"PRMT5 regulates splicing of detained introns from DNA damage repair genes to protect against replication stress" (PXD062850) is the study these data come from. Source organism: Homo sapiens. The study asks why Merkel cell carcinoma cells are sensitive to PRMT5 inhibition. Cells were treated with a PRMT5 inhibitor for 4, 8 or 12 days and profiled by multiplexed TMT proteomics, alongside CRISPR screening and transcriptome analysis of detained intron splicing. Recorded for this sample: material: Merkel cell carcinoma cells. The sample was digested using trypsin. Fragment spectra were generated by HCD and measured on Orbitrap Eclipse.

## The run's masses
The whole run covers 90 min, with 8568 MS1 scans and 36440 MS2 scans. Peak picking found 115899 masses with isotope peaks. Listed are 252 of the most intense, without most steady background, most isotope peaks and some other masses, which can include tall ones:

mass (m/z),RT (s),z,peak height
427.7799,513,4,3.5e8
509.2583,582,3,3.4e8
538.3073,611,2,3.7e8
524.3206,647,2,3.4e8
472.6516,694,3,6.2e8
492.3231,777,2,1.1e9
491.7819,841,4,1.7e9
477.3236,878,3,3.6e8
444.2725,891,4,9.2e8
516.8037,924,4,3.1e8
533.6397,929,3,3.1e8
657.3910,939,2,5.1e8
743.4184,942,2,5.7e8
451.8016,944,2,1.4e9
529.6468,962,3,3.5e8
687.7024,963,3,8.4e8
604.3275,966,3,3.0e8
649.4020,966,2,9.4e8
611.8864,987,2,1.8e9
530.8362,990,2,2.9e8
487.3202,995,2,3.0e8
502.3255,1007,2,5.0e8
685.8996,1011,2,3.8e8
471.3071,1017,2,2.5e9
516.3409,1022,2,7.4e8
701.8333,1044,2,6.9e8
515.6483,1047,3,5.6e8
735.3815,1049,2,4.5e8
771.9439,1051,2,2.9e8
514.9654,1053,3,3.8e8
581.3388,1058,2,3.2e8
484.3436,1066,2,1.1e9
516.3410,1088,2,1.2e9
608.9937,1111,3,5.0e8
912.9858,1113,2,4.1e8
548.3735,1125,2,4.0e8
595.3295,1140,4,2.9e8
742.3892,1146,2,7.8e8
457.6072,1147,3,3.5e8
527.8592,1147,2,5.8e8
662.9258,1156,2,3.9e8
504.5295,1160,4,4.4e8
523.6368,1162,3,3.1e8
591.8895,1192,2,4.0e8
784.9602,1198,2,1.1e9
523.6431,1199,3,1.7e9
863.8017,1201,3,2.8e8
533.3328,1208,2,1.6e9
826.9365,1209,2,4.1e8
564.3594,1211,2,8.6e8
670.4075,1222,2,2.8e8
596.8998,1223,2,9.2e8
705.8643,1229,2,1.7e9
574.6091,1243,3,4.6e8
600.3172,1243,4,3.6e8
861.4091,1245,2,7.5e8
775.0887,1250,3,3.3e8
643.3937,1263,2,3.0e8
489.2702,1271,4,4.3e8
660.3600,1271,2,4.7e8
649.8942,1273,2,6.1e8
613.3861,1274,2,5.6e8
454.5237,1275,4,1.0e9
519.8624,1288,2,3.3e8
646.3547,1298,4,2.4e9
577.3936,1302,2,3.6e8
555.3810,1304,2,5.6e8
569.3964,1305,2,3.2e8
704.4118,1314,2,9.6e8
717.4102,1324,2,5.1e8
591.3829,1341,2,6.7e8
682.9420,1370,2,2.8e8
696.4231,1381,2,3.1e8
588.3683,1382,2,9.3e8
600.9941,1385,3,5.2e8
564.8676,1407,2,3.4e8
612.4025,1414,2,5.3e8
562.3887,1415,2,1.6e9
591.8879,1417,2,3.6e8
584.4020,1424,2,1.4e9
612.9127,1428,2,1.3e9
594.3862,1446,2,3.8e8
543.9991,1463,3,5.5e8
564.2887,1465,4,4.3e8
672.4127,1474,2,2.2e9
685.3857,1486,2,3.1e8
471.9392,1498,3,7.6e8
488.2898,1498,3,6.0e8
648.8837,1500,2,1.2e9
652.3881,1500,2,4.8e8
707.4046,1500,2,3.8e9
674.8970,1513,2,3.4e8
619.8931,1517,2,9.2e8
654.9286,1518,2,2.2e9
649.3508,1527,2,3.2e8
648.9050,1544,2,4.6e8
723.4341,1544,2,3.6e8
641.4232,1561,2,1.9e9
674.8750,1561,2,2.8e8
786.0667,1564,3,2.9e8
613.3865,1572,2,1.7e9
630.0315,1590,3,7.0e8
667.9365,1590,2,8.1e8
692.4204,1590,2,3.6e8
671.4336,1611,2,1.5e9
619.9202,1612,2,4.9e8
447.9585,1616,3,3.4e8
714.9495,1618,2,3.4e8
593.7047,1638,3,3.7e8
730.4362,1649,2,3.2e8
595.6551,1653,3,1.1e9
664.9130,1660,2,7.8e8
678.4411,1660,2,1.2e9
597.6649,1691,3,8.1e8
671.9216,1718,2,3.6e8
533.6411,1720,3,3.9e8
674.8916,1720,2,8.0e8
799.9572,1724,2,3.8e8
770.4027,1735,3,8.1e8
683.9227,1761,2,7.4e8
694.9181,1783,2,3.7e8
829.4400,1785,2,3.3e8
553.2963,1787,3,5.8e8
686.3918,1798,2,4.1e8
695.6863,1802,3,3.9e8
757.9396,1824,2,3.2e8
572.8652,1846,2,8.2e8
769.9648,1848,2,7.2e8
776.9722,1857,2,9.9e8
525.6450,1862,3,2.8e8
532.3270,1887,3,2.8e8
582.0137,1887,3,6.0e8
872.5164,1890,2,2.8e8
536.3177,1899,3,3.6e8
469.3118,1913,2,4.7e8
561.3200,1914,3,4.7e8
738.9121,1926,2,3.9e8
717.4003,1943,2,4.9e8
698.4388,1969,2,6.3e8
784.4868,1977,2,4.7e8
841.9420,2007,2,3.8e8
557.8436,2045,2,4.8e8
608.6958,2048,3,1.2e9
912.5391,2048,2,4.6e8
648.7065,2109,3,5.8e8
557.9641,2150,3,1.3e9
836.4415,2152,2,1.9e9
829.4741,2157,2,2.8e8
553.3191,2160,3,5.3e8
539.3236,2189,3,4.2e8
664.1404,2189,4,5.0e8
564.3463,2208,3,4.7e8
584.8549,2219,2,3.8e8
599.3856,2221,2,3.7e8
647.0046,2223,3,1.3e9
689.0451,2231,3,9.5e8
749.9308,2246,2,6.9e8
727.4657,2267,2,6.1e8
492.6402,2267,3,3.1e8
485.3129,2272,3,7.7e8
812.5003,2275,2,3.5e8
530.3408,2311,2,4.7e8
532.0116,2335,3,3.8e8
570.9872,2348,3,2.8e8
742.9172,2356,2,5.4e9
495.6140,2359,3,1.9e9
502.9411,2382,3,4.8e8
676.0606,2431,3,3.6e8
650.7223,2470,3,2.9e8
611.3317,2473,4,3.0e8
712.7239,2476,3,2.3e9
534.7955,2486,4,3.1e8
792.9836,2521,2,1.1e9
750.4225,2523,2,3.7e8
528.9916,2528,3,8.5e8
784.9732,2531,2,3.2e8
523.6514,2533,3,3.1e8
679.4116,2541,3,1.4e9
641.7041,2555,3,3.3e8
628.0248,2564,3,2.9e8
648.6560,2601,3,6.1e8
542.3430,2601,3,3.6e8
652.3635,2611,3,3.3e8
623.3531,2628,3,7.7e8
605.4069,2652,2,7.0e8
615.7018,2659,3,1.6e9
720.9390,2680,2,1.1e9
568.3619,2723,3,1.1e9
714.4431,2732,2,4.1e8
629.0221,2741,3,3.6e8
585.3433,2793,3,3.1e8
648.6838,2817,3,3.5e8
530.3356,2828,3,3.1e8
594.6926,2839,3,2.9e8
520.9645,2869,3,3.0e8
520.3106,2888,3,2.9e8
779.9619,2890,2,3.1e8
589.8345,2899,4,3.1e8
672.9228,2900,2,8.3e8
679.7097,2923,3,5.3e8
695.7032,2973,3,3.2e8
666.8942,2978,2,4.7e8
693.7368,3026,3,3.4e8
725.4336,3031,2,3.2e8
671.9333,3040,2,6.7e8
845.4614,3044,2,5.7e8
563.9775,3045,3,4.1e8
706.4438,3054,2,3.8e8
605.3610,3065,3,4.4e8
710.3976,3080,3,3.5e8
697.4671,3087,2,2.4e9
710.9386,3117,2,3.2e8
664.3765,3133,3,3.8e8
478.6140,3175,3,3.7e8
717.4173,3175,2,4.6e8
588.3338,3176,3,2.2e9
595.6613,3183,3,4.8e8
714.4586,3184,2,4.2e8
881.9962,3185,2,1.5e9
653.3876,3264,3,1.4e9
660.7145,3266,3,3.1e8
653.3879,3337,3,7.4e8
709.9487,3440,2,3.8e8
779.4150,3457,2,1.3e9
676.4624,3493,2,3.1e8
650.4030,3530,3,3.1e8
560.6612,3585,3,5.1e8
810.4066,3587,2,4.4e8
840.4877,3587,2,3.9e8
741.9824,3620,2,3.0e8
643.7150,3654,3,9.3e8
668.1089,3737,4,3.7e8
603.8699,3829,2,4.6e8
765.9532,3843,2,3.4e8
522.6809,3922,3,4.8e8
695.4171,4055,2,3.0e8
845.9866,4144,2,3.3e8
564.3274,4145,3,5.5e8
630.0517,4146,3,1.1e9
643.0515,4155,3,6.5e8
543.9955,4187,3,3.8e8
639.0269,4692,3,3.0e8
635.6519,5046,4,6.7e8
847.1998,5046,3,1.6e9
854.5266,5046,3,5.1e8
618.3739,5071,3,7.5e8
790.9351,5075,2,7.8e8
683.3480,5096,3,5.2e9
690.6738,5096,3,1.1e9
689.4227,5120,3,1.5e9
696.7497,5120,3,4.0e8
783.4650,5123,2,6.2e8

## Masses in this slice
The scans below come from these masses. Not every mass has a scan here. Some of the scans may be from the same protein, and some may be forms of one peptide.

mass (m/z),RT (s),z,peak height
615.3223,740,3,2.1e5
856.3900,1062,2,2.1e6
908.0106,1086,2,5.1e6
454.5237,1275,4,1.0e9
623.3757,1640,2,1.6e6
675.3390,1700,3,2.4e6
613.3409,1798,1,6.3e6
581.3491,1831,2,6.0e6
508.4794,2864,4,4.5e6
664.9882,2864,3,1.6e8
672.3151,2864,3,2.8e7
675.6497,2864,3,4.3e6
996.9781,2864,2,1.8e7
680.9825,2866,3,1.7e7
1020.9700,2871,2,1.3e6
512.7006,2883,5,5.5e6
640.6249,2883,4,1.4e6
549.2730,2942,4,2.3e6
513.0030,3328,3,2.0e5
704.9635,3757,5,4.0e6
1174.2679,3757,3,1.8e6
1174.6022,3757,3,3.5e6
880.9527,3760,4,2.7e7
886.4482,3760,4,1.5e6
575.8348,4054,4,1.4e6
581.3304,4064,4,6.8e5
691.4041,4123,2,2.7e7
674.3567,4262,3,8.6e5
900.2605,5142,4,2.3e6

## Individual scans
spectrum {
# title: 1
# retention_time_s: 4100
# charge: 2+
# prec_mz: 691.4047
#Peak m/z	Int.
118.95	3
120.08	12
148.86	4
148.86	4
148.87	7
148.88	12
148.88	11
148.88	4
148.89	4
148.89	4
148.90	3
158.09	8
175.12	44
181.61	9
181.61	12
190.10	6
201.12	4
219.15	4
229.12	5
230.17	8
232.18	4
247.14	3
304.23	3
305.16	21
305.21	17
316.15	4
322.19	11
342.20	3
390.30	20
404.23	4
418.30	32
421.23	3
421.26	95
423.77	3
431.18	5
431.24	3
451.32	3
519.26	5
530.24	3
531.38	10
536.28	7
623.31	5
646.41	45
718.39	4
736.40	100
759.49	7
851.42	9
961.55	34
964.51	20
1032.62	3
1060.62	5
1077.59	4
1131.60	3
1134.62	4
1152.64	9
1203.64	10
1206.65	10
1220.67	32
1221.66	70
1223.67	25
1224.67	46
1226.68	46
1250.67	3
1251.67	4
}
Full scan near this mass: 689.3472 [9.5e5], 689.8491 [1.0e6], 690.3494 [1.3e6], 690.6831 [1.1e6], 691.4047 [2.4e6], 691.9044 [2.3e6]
Labelled peaks:
y1 +R	175.12
y2 +F	322.19
y3 +V	421.26
y4 +D	536.28
y5 +S	623.31
y6 +I	736.40
y7 +D	851.42
y8 +I	964.51
b1 +(+304.21)-I	418.30
b2 +I	531.38
b3 +D	646.41
b4 +I	759.49
b6 +SD	961.55
b7 +V	1060.62
y1-NH3	158.09
y2-NH3	305.16
y3-NH3	404.23
y4-NH3	519.26
y6-H2O	718.39
a1	390.30
a7	1032.62
int. IS	201.12
int. VF-CO	219.15
int. ID	229.12
int. VF	247.14
int. DIS	316.15
int. IDI	342.20
int. DISD	431.18
imm. F	120.08
whole tag	305.21
Sequence: (+304.21)-IIDISDVFR
Estimated probability: 0.99
Other possibilities: none in contention

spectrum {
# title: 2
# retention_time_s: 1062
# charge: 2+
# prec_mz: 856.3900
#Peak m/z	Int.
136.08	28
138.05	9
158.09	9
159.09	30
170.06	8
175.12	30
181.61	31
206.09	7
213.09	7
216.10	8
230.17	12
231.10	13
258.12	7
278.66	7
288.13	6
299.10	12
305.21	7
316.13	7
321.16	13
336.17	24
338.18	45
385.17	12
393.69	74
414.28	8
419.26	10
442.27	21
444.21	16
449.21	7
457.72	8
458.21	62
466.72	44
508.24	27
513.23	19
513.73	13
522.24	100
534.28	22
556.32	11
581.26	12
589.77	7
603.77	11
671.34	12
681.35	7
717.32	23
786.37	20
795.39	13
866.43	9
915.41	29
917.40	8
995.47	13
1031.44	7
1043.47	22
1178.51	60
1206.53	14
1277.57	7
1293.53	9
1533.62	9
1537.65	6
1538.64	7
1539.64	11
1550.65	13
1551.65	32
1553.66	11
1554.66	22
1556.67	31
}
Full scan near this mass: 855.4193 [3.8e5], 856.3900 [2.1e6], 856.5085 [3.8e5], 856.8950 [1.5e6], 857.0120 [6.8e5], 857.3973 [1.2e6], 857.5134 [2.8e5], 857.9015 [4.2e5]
Labelled peaks:
y1 +R	175.12
y2 +Y	338.18
y5 +YSE	717.32
y7 +AE	917.40
y8 +N	1031.44
y9 +F	1178.51
y10 +D	1293.53
b1 +(+304.21)-N	419.26
b2 +D	534.28
b3 +F	681.35
b4 +N	795.39
b5 +A	866.43
b6 +E	995.47
y1-NH3	158.09
y2-NH3	321.16
imm. Y	136.08
whole tag	305.21
Sequence: (+304.21)-NDFNAEYSEYR
Estimated probability: 0.90
Other possibilities: none in contention

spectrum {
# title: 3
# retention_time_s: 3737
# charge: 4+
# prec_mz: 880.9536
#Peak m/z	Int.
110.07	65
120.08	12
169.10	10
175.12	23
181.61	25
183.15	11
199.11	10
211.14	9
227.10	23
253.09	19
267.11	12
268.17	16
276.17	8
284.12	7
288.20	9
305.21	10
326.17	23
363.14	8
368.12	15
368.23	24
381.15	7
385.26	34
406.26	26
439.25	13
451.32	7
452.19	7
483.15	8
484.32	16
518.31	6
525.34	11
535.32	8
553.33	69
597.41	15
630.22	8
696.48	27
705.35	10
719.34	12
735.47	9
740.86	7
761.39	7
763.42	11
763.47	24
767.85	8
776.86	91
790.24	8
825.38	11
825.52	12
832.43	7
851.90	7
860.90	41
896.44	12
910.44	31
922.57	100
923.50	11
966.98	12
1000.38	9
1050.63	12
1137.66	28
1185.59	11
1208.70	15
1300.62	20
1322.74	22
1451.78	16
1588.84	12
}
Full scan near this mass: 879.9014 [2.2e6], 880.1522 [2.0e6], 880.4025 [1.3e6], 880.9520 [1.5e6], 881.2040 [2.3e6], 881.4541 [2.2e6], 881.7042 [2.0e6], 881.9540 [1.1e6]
Labelled peaks:
y1 +R	175.12
y2 +I	288.20
y3 +P	385.26
y4 +V	484.32
y5 +L	597.41
y6 +V	696.48
y7 +E	825.52
y8 +P	922.57
y9 +Q	1050.63
y10 +S	1137.66
y11 +A	1208.70
y12 +N	1322.74
y13 +E	1451.78
y14 +H	1588.84
b1 +(+304.21)-T	406.26
b2 +F	553.33
b4 +PL	763.47
b5 +C(+57.02)	923.50
b7 +FD	1185.59
b8 +D	1300.62
b9 2+ +H	719.34
b10 2+ +D	776.86
b11 2+ +P	825.38
b12 2+ +A	860.90
b13 2+ +V	910.44
b14 2+ +I	966.98
y3-NH3	368.23
b2-H2O	535.32
b10-H2O 2+	767.85
b12-H2O 2+	851.90
a2	525.34
a4	735.47
int. PA	169.10
int. PL-CO	183.15
int. PE-CO	199.11
int. PL	211.14
int. PE	227.10
int. DH	253.09
int. HE	267.11
int. PAV	268.17
int. DPA	284.12
int. PEV	326.17
int. HEN-H2O	363.14
int. DDH	368.12
int. HEN	381.15
int. PEVL	439.25
int. HENA	452.19
int. DDHD	483.15
int. PAVIH	518.31
imm. H	110.07
imm. F	120.08
whole tag	305.21
Sequence: (+304.21)-TFPLC(+57.02)FDDHDPAVIHENASQPEVLVPIR
Estimated probability: 0.99
Other possibilities: none in contention

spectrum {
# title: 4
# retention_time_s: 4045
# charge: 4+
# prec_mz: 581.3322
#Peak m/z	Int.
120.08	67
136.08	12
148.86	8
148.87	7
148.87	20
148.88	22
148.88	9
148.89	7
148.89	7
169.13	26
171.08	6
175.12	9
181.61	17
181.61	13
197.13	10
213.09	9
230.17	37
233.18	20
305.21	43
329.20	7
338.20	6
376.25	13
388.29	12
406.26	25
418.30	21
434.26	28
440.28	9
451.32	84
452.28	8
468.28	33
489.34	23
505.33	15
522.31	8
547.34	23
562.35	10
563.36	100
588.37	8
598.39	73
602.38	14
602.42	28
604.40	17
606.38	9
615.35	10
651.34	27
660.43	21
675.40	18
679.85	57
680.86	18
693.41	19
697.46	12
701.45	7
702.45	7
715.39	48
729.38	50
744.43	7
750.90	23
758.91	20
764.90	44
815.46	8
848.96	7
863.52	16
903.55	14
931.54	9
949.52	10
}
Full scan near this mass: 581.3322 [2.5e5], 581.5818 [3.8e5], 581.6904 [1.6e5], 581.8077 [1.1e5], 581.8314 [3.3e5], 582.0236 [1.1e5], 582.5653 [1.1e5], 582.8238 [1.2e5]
Labelled peaks:
y1 +K(+304.21)	451.32
y2 +F	598.39
y3 +V	697.46
y9 2+	615.35
y10 2+ +M	680.86
y12 2+ +GV	758.91
b1 +(+304.21)-T	406.26
b2 +V	505.33
b3 +T	606.38
b4 +S	693.41
b6 +LG	863.52
b3-H2O	588.37
b4-H2O	675.40
imm. F	120.08
whole tag	305.21
Sequence: (+304.21)-TVTSLGVMADGVAPVFK(+304.21) with a sodium ion in place of a proton (+21.982 Da) (unlocalised)
Estimated probability: 0.90
Other possibilities: none in contention

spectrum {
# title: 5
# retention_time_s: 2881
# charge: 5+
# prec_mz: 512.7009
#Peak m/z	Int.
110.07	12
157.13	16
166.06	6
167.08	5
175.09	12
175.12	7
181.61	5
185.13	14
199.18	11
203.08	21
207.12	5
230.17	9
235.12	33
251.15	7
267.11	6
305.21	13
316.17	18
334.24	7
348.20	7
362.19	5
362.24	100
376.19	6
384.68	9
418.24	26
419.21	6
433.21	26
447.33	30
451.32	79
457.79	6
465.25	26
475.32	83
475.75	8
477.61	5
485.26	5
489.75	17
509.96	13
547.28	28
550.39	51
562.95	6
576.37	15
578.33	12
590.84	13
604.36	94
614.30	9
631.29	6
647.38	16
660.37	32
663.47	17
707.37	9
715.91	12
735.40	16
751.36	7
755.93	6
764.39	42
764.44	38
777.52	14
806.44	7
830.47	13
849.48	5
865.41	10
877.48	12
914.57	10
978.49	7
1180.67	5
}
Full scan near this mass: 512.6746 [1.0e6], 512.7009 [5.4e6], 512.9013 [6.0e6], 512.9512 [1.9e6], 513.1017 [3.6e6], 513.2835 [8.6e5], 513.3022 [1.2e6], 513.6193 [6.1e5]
Labelled peaks:
y1 +K(+304.21)	451.32
y2 +V	550.39
y3 +L	663.47
y4 +N	777.52
y5 +H	914.57
y5 2+	457.79
y7 +HE	1180.67
y7 2+	590.84
y8 2+ +L	647.38
y9 2+ +H	715.91
y9 3+	477.61
y10 2+ +P	764.44
y10 3+	509.96
b1 +(+304.21)-G	362.24
b2 +L	475.32
b3 +E	604.36
b4 +M	735.40
b5 +A	806.44
y10-NH3 2+	755.93
a1	334.24
a2	447.33
a3	576.37
int. AL-CO	157.13
int. MA-CO	175.09
int. AL	185.13
int. MA	203.08
int. PH-CO	207.12
int. PH	235.12
int. HL	251.15
int. HE	267.11
int. MAL	316.17
int. LPH	348.20
int. PHLH	485.26
int. PHLHE	614.30
int. PHLHEH	751.36
imm. H	110.07
whole tag	305.21
Sequence: (+304.21)-GLEMALLPHLHEHNLVK(+304.21)
Estimated probability: 0.99
Other possibilities: none in contention

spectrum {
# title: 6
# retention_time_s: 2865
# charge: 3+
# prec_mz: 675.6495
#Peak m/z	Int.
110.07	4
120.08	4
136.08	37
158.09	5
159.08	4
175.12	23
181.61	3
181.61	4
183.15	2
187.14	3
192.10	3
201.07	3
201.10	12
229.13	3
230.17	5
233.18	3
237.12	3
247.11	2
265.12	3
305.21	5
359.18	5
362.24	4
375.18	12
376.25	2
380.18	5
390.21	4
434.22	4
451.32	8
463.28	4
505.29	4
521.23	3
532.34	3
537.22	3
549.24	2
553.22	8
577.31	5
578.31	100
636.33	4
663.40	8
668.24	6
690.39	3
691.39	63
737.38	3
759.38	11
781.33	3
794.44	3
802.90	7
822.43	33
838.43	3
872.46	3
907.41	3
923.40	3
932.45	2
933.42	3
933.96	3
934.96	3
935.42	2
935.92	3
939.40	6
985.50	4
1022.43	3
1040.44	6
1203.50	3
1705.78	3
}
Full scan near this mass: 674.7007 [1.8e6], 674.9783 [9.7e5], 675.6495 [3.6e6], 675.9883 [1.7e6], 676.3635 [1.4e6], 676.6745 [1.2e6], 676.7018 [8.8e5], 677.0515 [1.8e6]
Labelled peaks:
y1 +R	175.12
y3 +C(+57.02)W(+31.99)	553.22
y4 +D	668.24
y5 +L	781.33
y7 +GT	939.40
y8 +T	1040.44
y9 +Y	1203.50
b1 +(+304.21)-G	362.24
b2 +T	463.28
b3 +D	578.31
b4 +I	691.39
b5 +M	822.43
b6 +Y	985.50
y1-NH3	158.09
y2-H2O	375.18
y8-H2O	1022.43
a4	663.40
a5	794.44
int. TG	159.08
int. YT-CO	237.12
int. YT-H2O	247.11
int. YT	265.12
imm. Y	136.08
whole tag	305.21
Sequence: (+304.21)-GTDIMYTGTLDC(+57.02)W(+31.99)R
Estimated probability: 0.90
Other possibilities: none in contention

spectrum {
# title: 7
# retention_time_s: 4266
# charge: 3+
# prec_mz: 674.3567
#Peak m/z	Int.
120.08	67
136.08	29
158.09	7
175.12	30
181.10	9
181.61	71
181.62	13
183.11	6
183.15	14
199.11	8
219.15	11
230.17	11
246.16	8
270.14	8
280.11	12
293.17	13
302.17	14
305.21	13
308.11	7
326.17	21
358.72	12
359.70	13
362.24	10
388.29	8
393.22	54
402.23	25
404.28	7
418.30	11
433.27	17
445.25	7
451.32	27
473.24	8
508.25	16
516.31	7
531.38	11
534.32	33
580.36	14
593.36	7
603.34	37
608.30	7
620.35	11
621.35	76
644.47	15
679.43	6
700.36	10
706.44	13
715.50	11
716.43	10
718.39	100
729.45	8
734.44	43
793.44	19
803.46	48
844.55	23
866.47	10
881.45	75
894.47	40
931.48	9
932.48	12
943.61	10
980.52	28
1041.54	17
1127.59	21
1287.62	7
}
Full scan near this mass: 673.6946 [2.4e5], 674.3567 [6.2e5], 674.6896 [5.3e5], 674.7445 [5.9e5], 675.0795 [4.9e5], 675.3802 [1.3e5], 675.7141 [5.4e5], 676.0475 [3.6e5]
Labelled peaks:
y1 +R	175.12
y2 +A	246.16
y3 +F	393.22
y4 +D	508.25
y6 +PL	718.39
y6 2+	359.70
y7 +Y	881.45
y8 +V	980.52
y9 +F	1127.59
y10 +C(+57.02)	1287.62
b1 +(+304.21)-G	362.24
b2 +A	433.27
b3 +T	534.32
b4 +S	621.35
b5 +L	734.44
b6 +C(+57.02)	894.47
b7 +F	1041.54
y1-NH3	158.09
b3-H2O	516.31
b4-H2O	603.34
b5-H2O	716.43
a4	593.36
a5	706.44
a6	866.47
int. C(+57.02)F-CO	280.11
int. C(+57.02)F	308.11
int. PLD	326.17
int. PLDF	473.24
imm. F	120.08
imm. Y	136.08
whole tag	305.21
Sequence: (+304.21)-GATSLC(+57.02)FVYPLDFAR
Estimated probability: 0.99
Other possibilities: none in contention

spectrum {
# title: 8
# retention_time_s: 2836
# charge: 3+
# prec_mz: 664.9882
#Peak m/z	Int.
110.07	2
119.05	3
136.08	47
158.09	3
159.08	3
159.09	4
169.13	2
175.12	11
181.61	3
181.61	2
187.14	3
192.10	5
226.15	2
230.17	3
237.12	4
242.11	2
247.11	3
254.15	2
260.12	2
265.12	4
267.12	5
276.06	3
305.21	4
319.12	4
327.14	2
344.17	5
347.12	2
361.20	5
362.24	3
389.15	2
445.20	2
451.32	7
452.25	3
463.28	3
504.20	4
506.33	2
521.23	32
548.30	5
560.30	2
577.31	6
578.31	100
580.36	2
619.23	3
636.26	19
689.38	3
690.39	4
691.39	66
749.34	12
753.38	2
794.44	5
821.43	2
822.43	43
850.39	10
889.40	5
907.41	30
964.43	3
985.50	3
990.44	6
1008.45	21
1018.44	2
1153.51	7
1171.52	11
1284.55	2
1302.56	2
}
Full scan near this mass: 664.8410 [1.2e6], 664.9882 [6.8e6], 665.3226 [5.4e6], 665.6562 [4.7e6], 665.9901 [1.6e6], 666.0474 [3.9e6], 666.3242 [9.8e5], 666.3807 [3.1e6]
Relative to scan 6, the neutral mass is about 31.98 Da lighter. The peaks in common include scan 6's b1, b2, b3, b4, b5, b6 and y1. Moved by the same mass: scan 6's y3 to 521.23, y4 to 636.26, y5 to 749.34, y7 to 907.41, y8 to 1008.45.
Labelled peaks:
y1 +R	175.12
y2 +W	361.20
y3 +C(+57.02)	521.23
y4 +D	636.26
y5 +L	749.34
y6 +T	850.39
y7 +G	907.41
y8 +T	1008.45
y9 +Y	1171.52
y10 +M	1302.56
b1 +(+304.21)-G	362.24
b2 +T	463.28
b3 +D	578.31
b4 +I	691.39
b5 +M	822.43
b6 +Y	985.50
y1-NH3	158.09
y2-NH3	344.17
y3-NH3	504.20
y4-NH3	619.23
y7-H2O	889.40
y7-H2O 2+	445.20
y8-H2O	990.44
y9-H2O	1153.51
y10-H2O	1284.55
b3-H2O	560.30
a5	794.44
int. TG	159.08
int. YT-CO	237.12
int. TGT-H2O	242.11
int. YT-H2O	247.11
int. TGT	260.12
int. YT	265.12
int. DC(+57.02)	276.06
int. C(+57.02)W-CO	319.12
int. C(+57.02)W	347.12
int. LDC(+57.02)	389.15
imm. Y	136.08
imm. W	159.09
whole tag	305.21
Sequence: (+304.21)-GTDIMYTGTLDC(+57.02)WR
Estimated probability: 0.99
Other possibilities: none in contention

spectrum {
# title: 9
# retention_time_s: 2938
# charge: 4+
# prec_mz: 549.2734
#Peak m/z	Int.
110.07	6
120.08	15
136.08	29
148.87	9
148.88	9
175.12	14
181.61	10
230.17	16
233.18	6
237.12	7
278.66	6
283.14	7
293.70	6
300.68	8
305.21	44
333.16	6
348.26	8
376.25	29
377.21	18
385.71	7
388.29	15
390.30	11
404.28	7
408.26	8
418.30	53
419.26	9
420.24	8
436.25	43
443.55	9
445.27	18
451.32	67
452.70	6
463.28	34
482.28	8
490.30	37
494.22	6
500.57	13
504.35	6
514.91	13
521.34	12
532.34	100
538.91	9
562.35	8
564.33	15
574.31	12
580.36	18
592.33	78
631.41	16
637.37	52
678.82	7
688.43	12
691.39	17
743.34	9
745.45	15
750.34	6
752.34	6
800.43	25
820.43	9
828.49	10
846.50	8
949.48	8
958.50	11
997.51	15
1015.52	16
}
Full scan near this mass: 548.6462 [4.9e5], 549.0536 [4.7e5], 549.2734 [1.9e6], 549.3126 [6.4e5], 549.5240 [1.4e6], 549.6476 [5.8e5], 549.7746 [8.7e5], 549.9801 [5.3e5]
Labelled peaks:
y1 +K(+304.21)	451.32
y2 +E	580.36
y10 2+	752.34
b1 +(+304.21)-A	376.25
b2 +S	463.28
b3 +E	592.33
b4 +V	691.39
b5 +E	820.43
b6 +E	949.48
y2-H2O	562.35
y9-H2O 2+	678.82
y10-H2O 2+	743.34
b2-H2O	445.27
b3-H2O	574.31
a1	348.26
a3	564.33
whole tag	305.21
Sequence: (+304.21)-ASEVEEILDGNDEK(+304.21) plus a calcium ion in place of two protons (+37.947 Da), site not determined
Estimated probability: 0.90
Other possibilities: none in contention

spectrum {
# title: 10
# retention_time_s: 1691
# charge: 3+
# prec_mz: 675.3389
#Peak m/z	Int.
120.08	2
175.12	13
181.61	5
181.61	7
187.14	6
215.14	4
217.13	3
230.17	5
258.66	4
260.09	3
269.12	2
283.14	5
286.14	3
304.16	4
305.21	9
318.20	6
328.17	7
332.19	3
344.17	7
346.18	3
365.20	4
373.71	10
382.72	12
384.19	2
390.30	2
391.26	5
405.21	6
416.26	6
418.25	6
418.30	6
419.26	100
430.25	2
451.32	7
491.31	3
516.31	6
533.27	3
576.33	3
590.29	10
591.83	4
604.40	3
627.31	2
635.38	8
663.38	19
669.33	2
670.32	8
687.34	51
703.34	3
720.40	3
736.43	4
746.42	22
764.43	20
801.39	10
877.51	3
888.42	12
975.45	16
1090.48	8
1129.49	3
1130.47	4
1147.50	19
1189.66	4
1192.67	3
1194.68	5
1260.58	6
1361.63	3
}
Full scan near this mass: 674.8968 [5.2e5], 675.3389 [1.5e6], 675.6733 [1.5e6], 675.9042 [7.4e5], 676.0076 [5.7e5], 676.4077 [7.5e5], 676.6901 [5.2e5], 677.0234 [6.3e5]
Labelled peaks:
y1 +R	175.12
y2 +E	304.16
y3 +T	405.21
y4 +Q	533.27
y5 +G	590.29
y6 +P	687.34
y6 2+	344.17
y7 +N	801.39
y8 +S	888.42
y9 +S	975.45
y10 +D	1090.48
y11 +G	1147.50
y12 +L	1260.58
y13 +T	1361.63
b1 +(+304.21)-N	419.26
b2 +P	516.31
b3 +F	663.38
b4 +T	764.43
b5 +L	877.51
y6-NH3	670.32
y11-H2O	1129.49
y11-NH3	1130.47
b4-H2O	746.42
a1	391.26
a3	635.38
a4	736.43
precursor-H2O 3+	669.33
int. TL-CO	187.14
int. TL	215.14
int. GDS	260.09
int. NPG	269.12
int. PGQ	283.14
int. LGD	286.14
int. PFT-H2O	328.17
int. PFT	346.18
int. PGQT	384.19
imm. F	120.08
whole tag	305.21
Sequence: (+304.21)-NPFTLGDSSNPGQTER
Estimated probability: 0.99
Other possibilities: none in contention

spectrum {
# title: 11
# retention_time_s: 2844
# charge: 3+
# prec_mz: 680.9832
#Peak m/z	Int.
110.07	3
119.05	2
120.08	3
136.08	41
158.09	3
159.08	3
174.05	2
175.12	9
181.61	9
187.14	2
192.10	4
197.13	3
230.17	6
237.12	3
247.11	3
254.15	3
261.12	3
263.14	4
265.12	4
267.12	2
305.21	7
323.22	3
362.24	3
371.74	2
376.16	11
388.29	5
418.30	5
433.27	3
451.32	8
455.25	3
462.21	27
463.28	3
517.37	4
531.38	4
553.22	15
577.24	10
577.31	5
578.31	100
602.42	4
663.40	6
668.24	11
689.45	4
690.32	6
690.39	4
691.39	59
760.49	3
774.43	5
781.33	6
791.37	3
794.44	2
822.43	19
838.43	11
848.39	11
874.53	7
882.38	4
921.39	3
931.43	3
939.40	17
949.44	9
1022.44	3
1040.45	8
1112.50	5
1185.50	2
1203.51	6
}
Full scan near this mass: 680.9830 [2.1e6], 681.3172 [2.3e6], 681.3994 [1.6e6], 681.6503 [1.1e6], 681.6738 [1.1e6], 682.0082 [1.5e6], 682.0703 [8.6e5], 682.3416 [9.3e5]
Compared with scan 6, this peptide measures about 16.00 Da heavier. Recurring here: scan 6's b4, y1, y3, y4, y5, y7, y8 and y9. Shifted by that mass: scan 6's b5 to 838.43.
Labelled peaks:
y1 +R	175.12
y3 +C(+57.02)W(+31.99)	553.22
y4 +D	668.24
y5 +L	781.33
y6 +T	882.38
y7 +G	939.40
y8 +T	1040.45
y9 +Y	1203.51
b1 +(+304.21)-G	362.24
b2 +T	463.28
b3 +D	578.31
b4 +I	691.39
b5 +M(+15.99)	838.43
y1-NH3	158.09
y2-NH3	376.16
y7-H2O	921.39
y8-H2O	1022.44
y9-H2O	1185.50
b5-CH4SO	774.43
a4	663.40
int. TG	159.08
int. YT-CO	237.12
int. YT-H2O	247.11
int. YT	265.12
imm. Y	136.08
whole tag	305.21
Sequence: (+304.21)-GTDIM(+15.99)YTGTLDC(+57.02)W(+31.99)R
Estimated probability: 0.90
Other possibilities: none in contention

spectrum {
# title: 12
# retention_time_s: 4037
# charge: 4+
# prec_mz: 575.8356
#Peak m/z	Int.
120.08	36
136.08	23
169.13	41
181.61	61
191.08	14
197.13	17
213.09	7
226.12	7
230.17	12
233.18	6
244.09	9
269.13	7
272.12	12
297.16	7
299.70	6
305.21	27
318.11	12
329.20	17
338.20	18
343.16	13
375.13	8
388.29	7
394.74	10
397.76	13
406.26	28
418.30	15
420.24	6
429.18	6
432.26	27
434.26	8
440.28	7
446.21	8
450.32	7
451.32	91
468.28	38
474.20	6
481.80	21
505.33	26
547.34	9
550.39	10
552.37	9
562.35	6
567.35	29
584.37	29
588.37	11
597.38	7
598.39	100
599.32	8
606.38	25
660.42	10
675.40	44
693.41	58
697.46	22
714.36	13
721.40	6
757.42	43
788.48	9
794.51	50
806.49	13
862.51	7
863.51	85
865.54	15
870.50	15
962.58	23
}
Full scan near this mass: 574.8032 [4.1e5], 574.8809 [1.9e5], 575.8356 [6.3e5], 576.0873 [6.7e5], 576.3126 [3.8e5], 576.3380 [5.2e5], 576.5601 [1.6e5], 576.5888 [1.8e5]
Relative to scan 4, this peptide measures about 21.99 Da lighter. The peaks in common include that scan's b1, b2, b3, b4, b6, y1, y2 and y3.
Labelled peaks:
y1 +K(+304.21)	451.32
y2 +F	598.39
y2 2+	299.70
y3 +V	697.46
y4 +P	794.51
y4 2+	397.76
y5 +A	865.54
b1 +(+304.21)-T	406.26
b2 +V	505.33
b3 +T	606.38
b4 +S	693.41
b5 +L	806.49
b6 +G	863.51
b7 +V	962.58
b3-H2O	588.37
b4-H2O	675.40
b5-H2O	788.48
int. PV-CO	169.13
int. PV	197.13
int. ADG	244.09
int. DGV	272.12
int. MAD	318.11
int. ADGV	343.16
int. MADG	375.13
imm. F	120.08
whole tag	305.21
Sequence: (+304.21)-TVTSLGVMADGVAPVFK(+304.21)
Estimated probability: 0.99
Other possibilities: none in contention

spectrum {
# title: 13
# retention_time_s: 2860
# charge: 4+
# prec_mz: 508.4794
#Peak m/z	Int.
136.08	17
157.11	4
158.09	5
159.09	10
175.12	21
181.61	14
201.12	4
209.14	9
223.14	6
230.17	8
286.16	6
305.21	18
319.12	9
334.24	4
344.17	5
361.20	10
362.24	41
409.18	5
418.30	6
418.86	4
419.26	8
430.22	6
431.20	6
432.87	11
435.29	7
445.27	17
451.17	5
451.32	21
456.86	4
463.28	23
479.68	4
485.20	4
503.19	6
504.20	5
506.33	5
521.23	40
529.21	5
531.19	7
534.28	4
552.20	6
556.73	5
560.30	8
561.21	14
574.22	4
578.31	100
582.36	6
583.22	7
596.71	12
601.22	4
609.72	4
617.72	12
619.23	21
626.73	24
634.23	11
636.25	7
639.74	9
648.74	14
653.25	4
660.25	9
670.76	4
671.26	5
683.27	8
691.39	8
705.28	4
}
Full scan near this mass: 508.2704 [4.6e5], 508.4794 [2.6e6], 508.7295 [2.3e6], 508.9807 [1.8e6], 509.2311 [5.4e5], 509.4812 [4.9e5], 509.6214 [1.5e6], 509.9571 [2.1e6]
Relative to scan 8, this peptide measures about 37.95 Da heavier. Shared peaks include that scan's b1, b2, b3, b4, y1, y2 and y3.
Labelled peaks:
y1 +R	175.12
y2 +W	361.20
y3 +C(+57.02)	521.23
y10 2+	670.76
b1 +(+304.21)-G	362.24
b2 +T	463.28
b3 +D	578.31
b4 +I	691.39
y1-H2O	157.11
y1-NH3	158.09
y2-NH3	344.17
y3-NH3	504.20
b2-H2O	445.27
b3-H2O	560.30
a1	334.24
a2	435.29
imm. Y	136.08
imm. W	159.09
whole tag	305.21
y10 2+ iso1	671.26
Sequence: (+304.21)-GTDIMYTGTLDC(+57.02)WR, carrying a calcium ion in place of two protons (+37.947 Da) at an undetermined site
Estimated probability: 0.90
Other possibilities: none in contention

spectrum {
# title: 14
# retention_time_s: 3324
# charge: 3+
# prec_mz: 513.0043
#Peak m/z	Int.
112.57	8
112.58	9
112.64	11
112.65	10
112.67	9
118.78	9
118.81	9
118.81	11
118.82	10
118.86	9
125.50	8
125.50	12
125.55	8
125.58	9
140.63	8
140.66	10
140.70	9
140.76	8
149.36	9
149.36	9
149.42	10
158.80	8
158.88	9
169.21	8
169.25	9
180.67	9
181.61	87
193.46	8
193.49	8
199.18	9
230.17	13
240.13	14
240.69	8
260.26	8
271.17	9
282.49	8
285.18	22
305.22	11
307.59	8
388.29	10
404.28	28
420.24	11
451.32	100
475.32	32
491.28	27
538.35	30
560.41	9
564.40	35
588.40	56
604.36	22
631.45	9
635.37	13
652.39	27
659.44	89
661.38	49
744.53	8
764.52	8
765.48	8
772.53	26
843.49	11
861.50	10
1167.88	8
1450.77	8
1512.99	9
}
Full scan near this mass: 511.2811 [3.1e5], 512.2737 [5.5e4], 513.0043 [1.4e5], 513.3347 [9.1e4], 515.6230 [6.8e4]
Labelled peaks:
y1 +K(+304.21)	451.32
y2 +S	538.35
y3 +N	652.39
y4 +L	765.48
b1 +(+304.21)-V	404.28
b2 +A	475.32
b3 +L	588.40
b4 +A	659.44
b5 +L	772.53
y3-NH3	635.37
a3	560.41
a4	631.45
a5	744.53
whole tag	305.22
Sequence: (+304.21)-VALALLNSK(+304.21)
Estimated probability: 0.99
Other possibilities: none in contention

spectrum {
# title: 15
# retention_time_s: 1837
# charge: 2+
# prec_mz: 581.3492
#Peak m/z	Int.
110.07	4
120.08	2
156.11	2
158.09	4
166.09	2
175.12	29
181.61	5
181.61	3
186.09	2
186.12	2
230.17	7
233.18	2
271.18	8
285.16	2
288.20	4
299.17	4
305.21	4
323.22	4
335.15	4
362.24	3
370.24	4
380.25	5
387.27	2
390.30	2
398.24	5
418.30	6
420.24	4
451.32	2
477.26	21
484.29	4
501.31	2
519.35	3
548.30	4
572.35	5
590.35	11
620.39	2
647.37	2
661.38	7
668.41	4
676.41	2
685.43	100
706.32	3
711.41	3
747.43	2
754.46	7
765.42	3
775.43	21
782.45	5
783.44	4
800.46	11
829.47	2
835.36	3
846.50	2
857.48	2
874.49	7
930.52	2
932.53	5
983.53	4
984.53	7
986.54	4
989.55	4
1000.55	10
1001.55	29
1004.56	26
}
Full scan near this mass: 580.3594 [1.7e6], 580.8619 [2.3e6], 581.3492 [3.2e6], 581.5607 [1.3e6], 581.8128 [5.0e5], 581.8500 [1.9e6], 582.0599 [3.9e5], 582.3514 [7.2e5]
Labelled peaks:
y1 +R	175.12
y2 +I	288.20
y3 +V	387.27
y4 +N	501.31
y5 +A	572.35
y6 +L	685.43
y7 +N(+0.98)	800.46
b1 +(+304.21)-G	362.24
b2 +N(+0.98)	477.26
b3 +L	590.35
b4 +A	661.38
b5 +N	775.43
b6 +V	874.49
y1-NH3	158.09
y2-NH3	271.18
y3-NH3	370.24
y4-NH3	484.29
y6-NH3	668.41
y7-NH3	783.44
a5	747.43
a6	846.50
int. AN	186.09
int. ANV	285.16
int. LAN	299.17
int. LANV	398.24
whole tag	305.21
Sequence: (+304.21)-GN(+0.98)LANVIR
Estimated probability: 0.99
Other possibilities: none in contention

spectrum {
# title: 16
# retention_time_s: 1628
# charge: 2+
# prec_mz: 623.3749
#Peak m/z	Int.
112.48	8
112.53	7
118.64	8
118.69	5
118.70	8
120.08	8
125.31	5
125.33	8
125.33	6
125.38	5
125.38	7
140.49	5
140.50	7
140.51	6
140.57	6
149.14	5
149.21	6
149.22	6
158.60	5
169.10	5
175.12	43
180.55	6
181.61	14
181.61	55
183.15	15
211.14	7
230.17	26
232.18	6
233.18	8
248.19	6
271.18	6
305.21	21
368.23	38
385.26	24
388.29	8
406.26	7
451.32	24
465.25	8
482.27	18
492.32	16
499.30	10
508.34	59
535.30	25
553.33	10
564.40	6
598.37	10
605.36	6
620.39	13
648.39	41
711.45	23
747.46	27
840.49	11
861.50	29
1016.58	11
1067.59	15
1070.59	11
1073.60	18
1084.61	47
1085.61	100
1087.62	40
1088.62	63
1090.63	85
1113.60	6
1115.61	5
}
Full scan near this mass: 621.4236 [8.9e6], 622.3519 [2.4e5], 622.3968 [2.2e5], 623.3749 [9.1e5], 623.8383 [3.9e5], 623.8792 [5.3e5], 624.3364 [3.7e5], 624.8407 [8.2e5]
Labelled peaks:
y1 +R	175.12
y3 +PL	385.26
y4 +N	499.30
y5 +V	598.37
y6 +I	711.45
y7 +E	840.49
b1 +(+304.21)-T	406.26
b2 +E	535.30
b3 +I	648.39
b4 +V	747.46
b5 +N	861.50
y2-NH3	271.18
y3-NH3	368.23
y4-NH3	482.27
a3	620.39
whole tag	305.21
Sequence: (+304.21)-TEIVNPLR
Estimated probability: 0.90
Other possibilities: none in contention

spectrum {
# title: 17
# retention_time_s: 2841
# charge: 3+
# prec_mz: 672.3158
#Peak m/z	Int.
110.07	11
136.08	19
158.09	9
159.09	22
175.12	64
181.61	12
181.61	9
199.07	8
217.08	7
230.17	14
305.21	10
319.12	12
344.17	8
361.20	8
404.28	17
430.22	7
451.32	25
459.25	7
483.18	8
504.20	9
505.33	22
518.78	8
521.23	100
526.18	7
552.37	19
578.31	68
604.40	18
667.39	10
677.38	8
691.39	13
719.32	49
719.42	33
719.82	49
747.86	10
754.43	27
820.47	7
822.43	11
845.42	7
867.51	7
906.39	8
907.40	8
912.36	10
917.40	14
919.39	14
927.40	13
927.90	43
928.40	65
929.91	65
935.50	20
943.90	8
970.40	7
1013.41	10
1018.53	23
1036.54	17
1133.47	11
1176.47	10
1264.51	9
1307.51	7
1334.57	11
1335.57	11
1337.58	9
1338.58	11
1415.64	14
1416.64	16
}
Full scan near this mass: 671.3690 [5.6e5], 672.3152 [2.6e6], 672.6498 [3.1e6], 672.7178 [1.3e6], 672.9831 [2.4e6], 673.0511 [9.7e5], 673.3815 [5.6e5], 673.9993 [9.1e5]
Labelled peaks:
y1 +R	175.12
y2 +W	361.20
y3 +C(+57.02)	521.23
y11 2+	719.32
b3 +(+304.21)-GTD	578.31
b4 +I	691.39
b5 +M	822.43
y1-NH3	158.09
y2-NH3	344.17
y3-NH3	504.20
y7-NH3	912.36
y8-NH3	1013.41
y9-NH3	1176.47
y10-NH3	1307.51
imm. Y	136.08
imm. W	159.09
whole tag	305.21
y11 2+ iso1	719.82
Sequence: (+304.21)-GTDIMYTGTLDC(+57.02)WR with a sodium ion in place of a proton (+21.982 Da) (unlocalised)
Estimated probability: 0.40
Other possibilities: none in contention

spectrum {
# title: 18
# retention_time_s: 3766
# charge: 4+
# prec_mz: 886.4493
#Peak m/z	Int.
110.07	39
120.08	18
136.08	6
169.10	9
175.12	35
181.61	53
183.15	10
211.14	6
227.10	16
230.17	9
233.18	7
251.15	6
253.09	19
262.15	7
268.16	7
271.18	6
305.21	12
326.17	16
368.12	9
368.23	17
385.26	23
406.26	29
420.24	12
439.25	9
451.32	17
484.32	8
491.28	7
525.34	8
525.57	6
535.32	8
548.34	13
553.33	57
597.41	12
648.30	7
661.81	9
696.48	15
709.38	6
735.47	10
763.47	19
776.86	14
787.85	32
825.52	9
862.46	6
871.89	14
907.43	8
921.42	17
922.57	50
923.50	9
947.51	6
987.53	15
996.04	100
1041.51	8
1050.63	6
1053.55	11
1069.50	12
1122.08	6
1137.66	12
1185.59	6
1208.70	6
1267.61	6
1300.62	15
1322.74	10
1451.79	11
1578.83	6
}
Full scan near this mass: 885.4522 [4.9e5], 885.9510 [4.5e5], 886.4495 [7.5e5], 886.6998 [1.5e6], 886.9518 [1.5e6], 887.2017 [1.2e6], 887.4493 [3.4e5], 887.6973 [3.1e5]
Labelled peaks: nothing assigned
Sequence: not identified

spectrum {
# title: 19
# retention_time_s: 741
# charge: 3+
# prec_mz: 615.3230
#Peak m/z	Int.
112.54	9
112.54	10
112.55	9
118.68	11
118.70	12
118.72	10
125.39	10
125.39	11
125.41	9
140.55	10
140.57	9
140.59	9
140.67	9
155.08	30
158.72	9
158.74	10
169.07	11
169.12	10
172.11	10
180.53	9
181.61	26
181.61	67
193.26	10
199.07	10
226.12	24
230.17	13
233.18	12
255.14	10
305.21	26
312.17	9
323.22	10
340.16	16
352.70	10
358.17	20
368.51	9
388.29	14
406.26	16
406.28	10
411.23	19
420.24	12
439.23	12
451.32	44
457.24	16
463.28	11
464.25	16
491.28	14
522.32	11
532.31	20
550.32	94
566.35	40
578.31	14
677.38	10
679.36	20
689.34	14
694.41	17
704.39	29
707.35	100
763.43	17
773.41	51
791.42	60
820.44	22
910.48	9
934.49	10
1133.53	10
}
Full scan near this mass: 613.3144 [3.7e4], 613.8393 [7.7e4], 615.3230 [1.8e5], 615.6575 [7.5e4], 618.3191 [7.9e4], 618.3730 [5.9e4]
Labelled peaks:
y1 +K(+304.21)	451.32
y2 +D	566.35
y3 +Q	694.41
y5 +SE	910.48
b1 +(+304.21)-D	420.24
b2 +A	491.28
b3 +S	578.31
b4 +E	707.35
b5 +I	820.44
b6 +N	934.49
y3-NH3	677.38
b4-H2O	689.34
b8-NH3	1133.53
a2	463.28
a3	550.32
a4	679.36
whole tag	305.21
Sequence: (+304.21)-DASEINSEQDK(+304.21)
Estimated probability: 0.99
Other possibilities: none in contention

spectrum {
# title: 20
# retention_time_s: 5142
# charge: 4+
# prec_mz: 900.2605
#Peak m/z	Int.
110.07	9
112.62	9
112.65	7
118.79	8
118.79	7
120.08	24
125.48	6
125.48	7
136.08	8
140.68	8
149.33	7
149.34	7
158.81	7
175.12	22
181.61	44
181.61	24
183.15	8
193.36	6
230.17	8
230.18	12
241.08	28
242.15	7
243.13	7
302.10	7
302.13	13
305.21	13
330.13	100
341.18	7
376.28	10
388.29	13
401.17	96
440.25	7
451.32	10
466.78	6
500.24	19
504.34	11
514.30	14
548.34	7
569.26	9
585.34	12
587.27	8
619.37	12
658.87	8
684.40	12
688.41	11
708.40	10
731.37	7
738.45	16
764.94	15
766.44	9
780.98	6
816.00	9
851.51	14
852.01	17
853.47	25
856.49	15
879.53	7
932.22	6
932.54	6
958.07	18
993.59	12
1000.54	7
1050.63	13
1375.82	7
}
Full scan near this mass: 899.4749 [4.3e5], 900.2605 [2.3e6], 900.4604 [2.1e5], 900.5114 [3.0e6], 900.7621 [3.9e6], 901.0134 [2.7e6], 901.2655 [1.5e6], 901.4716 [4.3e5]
Labelled peaks:
y1 +R	175.12
y4 +PIE	514.30
y5 +A	585.34
y6 +V	684.40
y8 +TA	856.49
y10 +SK(+304.21)	1375.82
y10 2+	688.41
y13 2+ +AAI	816.00
y14 2+ +A	851.51
y17 2+ +GGV	958.07
y18 2+ +A	993.59
b3 +(+42.01)-TDA	330.13
b4 +A	401.17
b5 +V	500.24
b6 +S	587.27
b2-H2O	241.08
b6-H2O	569.26
a3	302.13
int. AAV	242.15
int. IE	243.13
int. AK(+304.21)	504.34
int. K(+304.21)D	548.34
int. AK(+304.21)D	619.37
int. SFAK(+304.21)	738.45
int. FAK(+304.21)D	766.44
imm. F	120.08
whole tag	305.21
y14 2+ iso1	852.01
Sequence: (+42.01)-TDAAVSFAK(+304.21)DFLAGGVAAAISK(+304.21)TAVAPIER
Estimated probability: 0.90
Other possibilities: none in contention

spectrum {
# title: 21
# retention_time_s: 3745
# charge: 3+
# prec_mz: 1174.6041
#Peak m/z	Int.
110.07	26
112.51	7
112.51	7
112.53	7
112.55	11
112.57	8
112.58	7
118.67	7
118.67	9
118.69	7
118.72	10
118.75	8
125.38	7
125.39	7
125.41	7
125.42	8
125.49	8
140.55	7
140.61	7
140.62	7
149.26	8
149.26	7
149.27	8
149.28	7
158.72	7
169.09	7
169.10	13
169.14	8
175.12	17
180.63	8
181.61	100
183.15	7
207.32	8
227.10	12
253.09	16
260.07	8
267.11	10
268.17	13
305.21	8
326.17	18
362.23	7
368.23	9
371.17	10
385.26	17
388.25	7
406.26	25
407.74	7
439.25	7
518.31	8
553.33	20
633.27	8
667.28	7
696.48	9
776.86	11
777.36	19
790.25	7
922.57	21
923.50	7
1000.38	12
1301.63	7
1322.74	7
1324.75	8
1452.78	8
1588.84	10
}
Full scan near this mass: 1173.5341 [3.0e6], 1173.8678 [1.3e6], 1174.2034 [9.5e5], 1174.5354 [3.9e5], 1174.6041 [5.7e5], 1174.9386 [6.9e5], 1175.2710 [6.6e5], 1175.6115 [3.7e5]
Labelled peaks:
y1 +R	175.12
y3 +PI	385.26
y6 +VLV	696.48
y8 +PE	922.57
y12	1322.74
y14 +HE	1588.84
b1 +(+304.21)-T	406.26
b2 +F	553.33
b5 +PLC(+57.02)	923.50
b10 2+	776.86
y3-NH3	368.23
int. PAV	268.17
int. PEV	326.17
int. PLC(+57.02)	371.17
int. PEVL	439.25
int. PAVIH	518.31
int. PLC(+57.02)FD	633.27
imm. H	110.07
whole tag	305.21
b10 2+ iso1	777.36
Sequence: (+304.21)-TFPLC(+57.02)FDDHDPAVIHENASQPEVLVPIR isolated at M+1
Estimated probability: 0.90
Other possibilities: none in contention

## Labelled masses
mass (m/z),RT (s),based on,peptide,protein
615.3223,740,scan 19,(+304.21)-DASEINSEQDK(+304.21),HIVEP1
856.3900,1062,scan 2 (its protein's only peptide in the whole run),(+304.21)-NDFNAEYSEYR,ELL (rests on one peptide)
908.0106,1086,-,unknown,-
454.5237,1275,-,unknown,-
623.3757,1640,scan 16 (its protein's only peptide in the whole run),(+304.21)-TEIVNPLR,CYLD (rests on one peptide)
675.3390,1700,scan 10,(+304.21)-NPFTLGDSSNPGQTER,ZPR1
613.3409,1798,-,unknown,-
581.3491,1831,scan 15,(+304.21)-GN(+0.98)LANVIR,SLC25A5 (or a close relative)
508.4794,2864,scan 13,"(+304.21)-GTDIMYTGTLDC(+57.02)WR, carrying a calcium ion in place of two protons (+37.947 Da) at an undetermined site",SLC25A5
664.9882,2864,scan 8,(+304.21)-GTDIMYTGTLDC(+57.02)WR,SLC25A5
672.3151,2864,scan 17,"(+304.21)-GTDIMYTGTLDC(+57.02)WR plus a sodium ion in place of a proton (+21.982 Da), site not determined (only a guess)","SLC25A5, if the peptide is right"
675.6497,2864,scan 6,(+304.21)-GTDIMYTGTLDC(+57.02)W(+31.99)R,SLC25A5
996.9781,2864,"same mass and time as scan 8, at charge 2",(+304.21)-GTDIMYTGTLDC(+57.02)WR,SLC25A5
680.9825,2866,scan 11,(+304.21)-GTDIM(+15.99)YTGTLDC(+57.02)W(+31.99)R,SLC25A5
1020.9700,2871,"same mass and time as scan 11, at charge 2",(+304.21)-GTDIM(+15.99)YTGTLDC(+57.02)W(+31.99)R,SLC25A5
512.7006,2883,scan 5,(+304.21)-GLEMALLPHLHEHNLVK(+304.21),COG7
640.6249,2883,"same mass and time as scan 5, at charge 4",(+304.21)-GLEMALLPHLHEHNLVK(+304.21),COG7
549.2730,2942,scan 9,(+304.21)-ASEVEEILDGNDEK(+304.21) + a calcium ion in place of two protons (+37.947 Da) (site open),SMARCB1
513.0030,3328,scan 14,(+304.21)-VALALLNSK(+304.21),HIVEP1
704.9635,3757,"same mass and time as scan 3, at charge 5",(+304.21)-TFPLC(+57.02)FDDHDPAVIHENASQPEVLVPIR,SMARCB1
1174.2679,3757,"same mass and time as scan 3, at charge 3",(+304.21)-TFPLC(+57.02)FDDHDPAVIHENASQPEVLVPIR,SMARCB1
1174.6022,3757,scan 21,(+304.21)-TFPLC(+57.02)FDDHDPAVIHENASQPEVLVPIR isolated at M+1,SMARCB1
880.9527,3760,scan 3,(+304.21)-TFPLC(+57.02)FDDHDPAVIHENASQPEVLVPIR,SMARCB1
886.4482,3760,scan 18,unknown,-
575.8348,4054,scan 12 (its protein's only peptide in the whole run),(+304.21)-TVTSLGVMADGVAPVFK(+304.21),WBP4 (rests on one peptide)
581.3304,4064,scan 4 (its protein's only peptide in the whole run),"(+304.21)-TVTSLGVMADGVAPVFK(+304.21), carrying a sodium ion in place of a proton (+21.982 Da) at an undetermined site",WBP4 (rests on one peptide)
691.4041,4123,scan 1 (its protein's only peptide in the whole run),(+304.21)-IIDISDVFR,DARS2 (rests on one peptide)
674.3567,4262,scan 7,(+304.21)-GATSLC(+57.02)FVYPLDFAR,SLC25A5 (or a close relative)
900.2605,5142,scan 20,(+42.01)-TDAAVSFAK(+304.21)DFLAGGVAAAISK(+304.21)TAVAPIER,SLC25A5

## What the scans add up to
- Scans 3, 9 and 21: 2 peptides of SWI/SNF-related matrix-associated actin-dependent regulator of chromatin subfamily B member 1 (SMARCB1, Q12824). These scans cover residues 93-106 and 163-190 of its 385 residues.
- Scans 6, 7, 8, 11, 13, 15 and 20: 4 peptides of ADP/ATP translocase 2 (SLC25A5, P05141). These scans cover residues 2-31, 73-80, 124-138 and 246-259 of its 298 residues. 2 of the peptides could also come from a close relative. Scan 17 may belong here too.
- Scans 14 and 19: 2 peptides of Zinc finger protein 40 (HIVEP1, P15822). These scans cover residues 1984-1992 and 2042-2052 of its 2718 residues.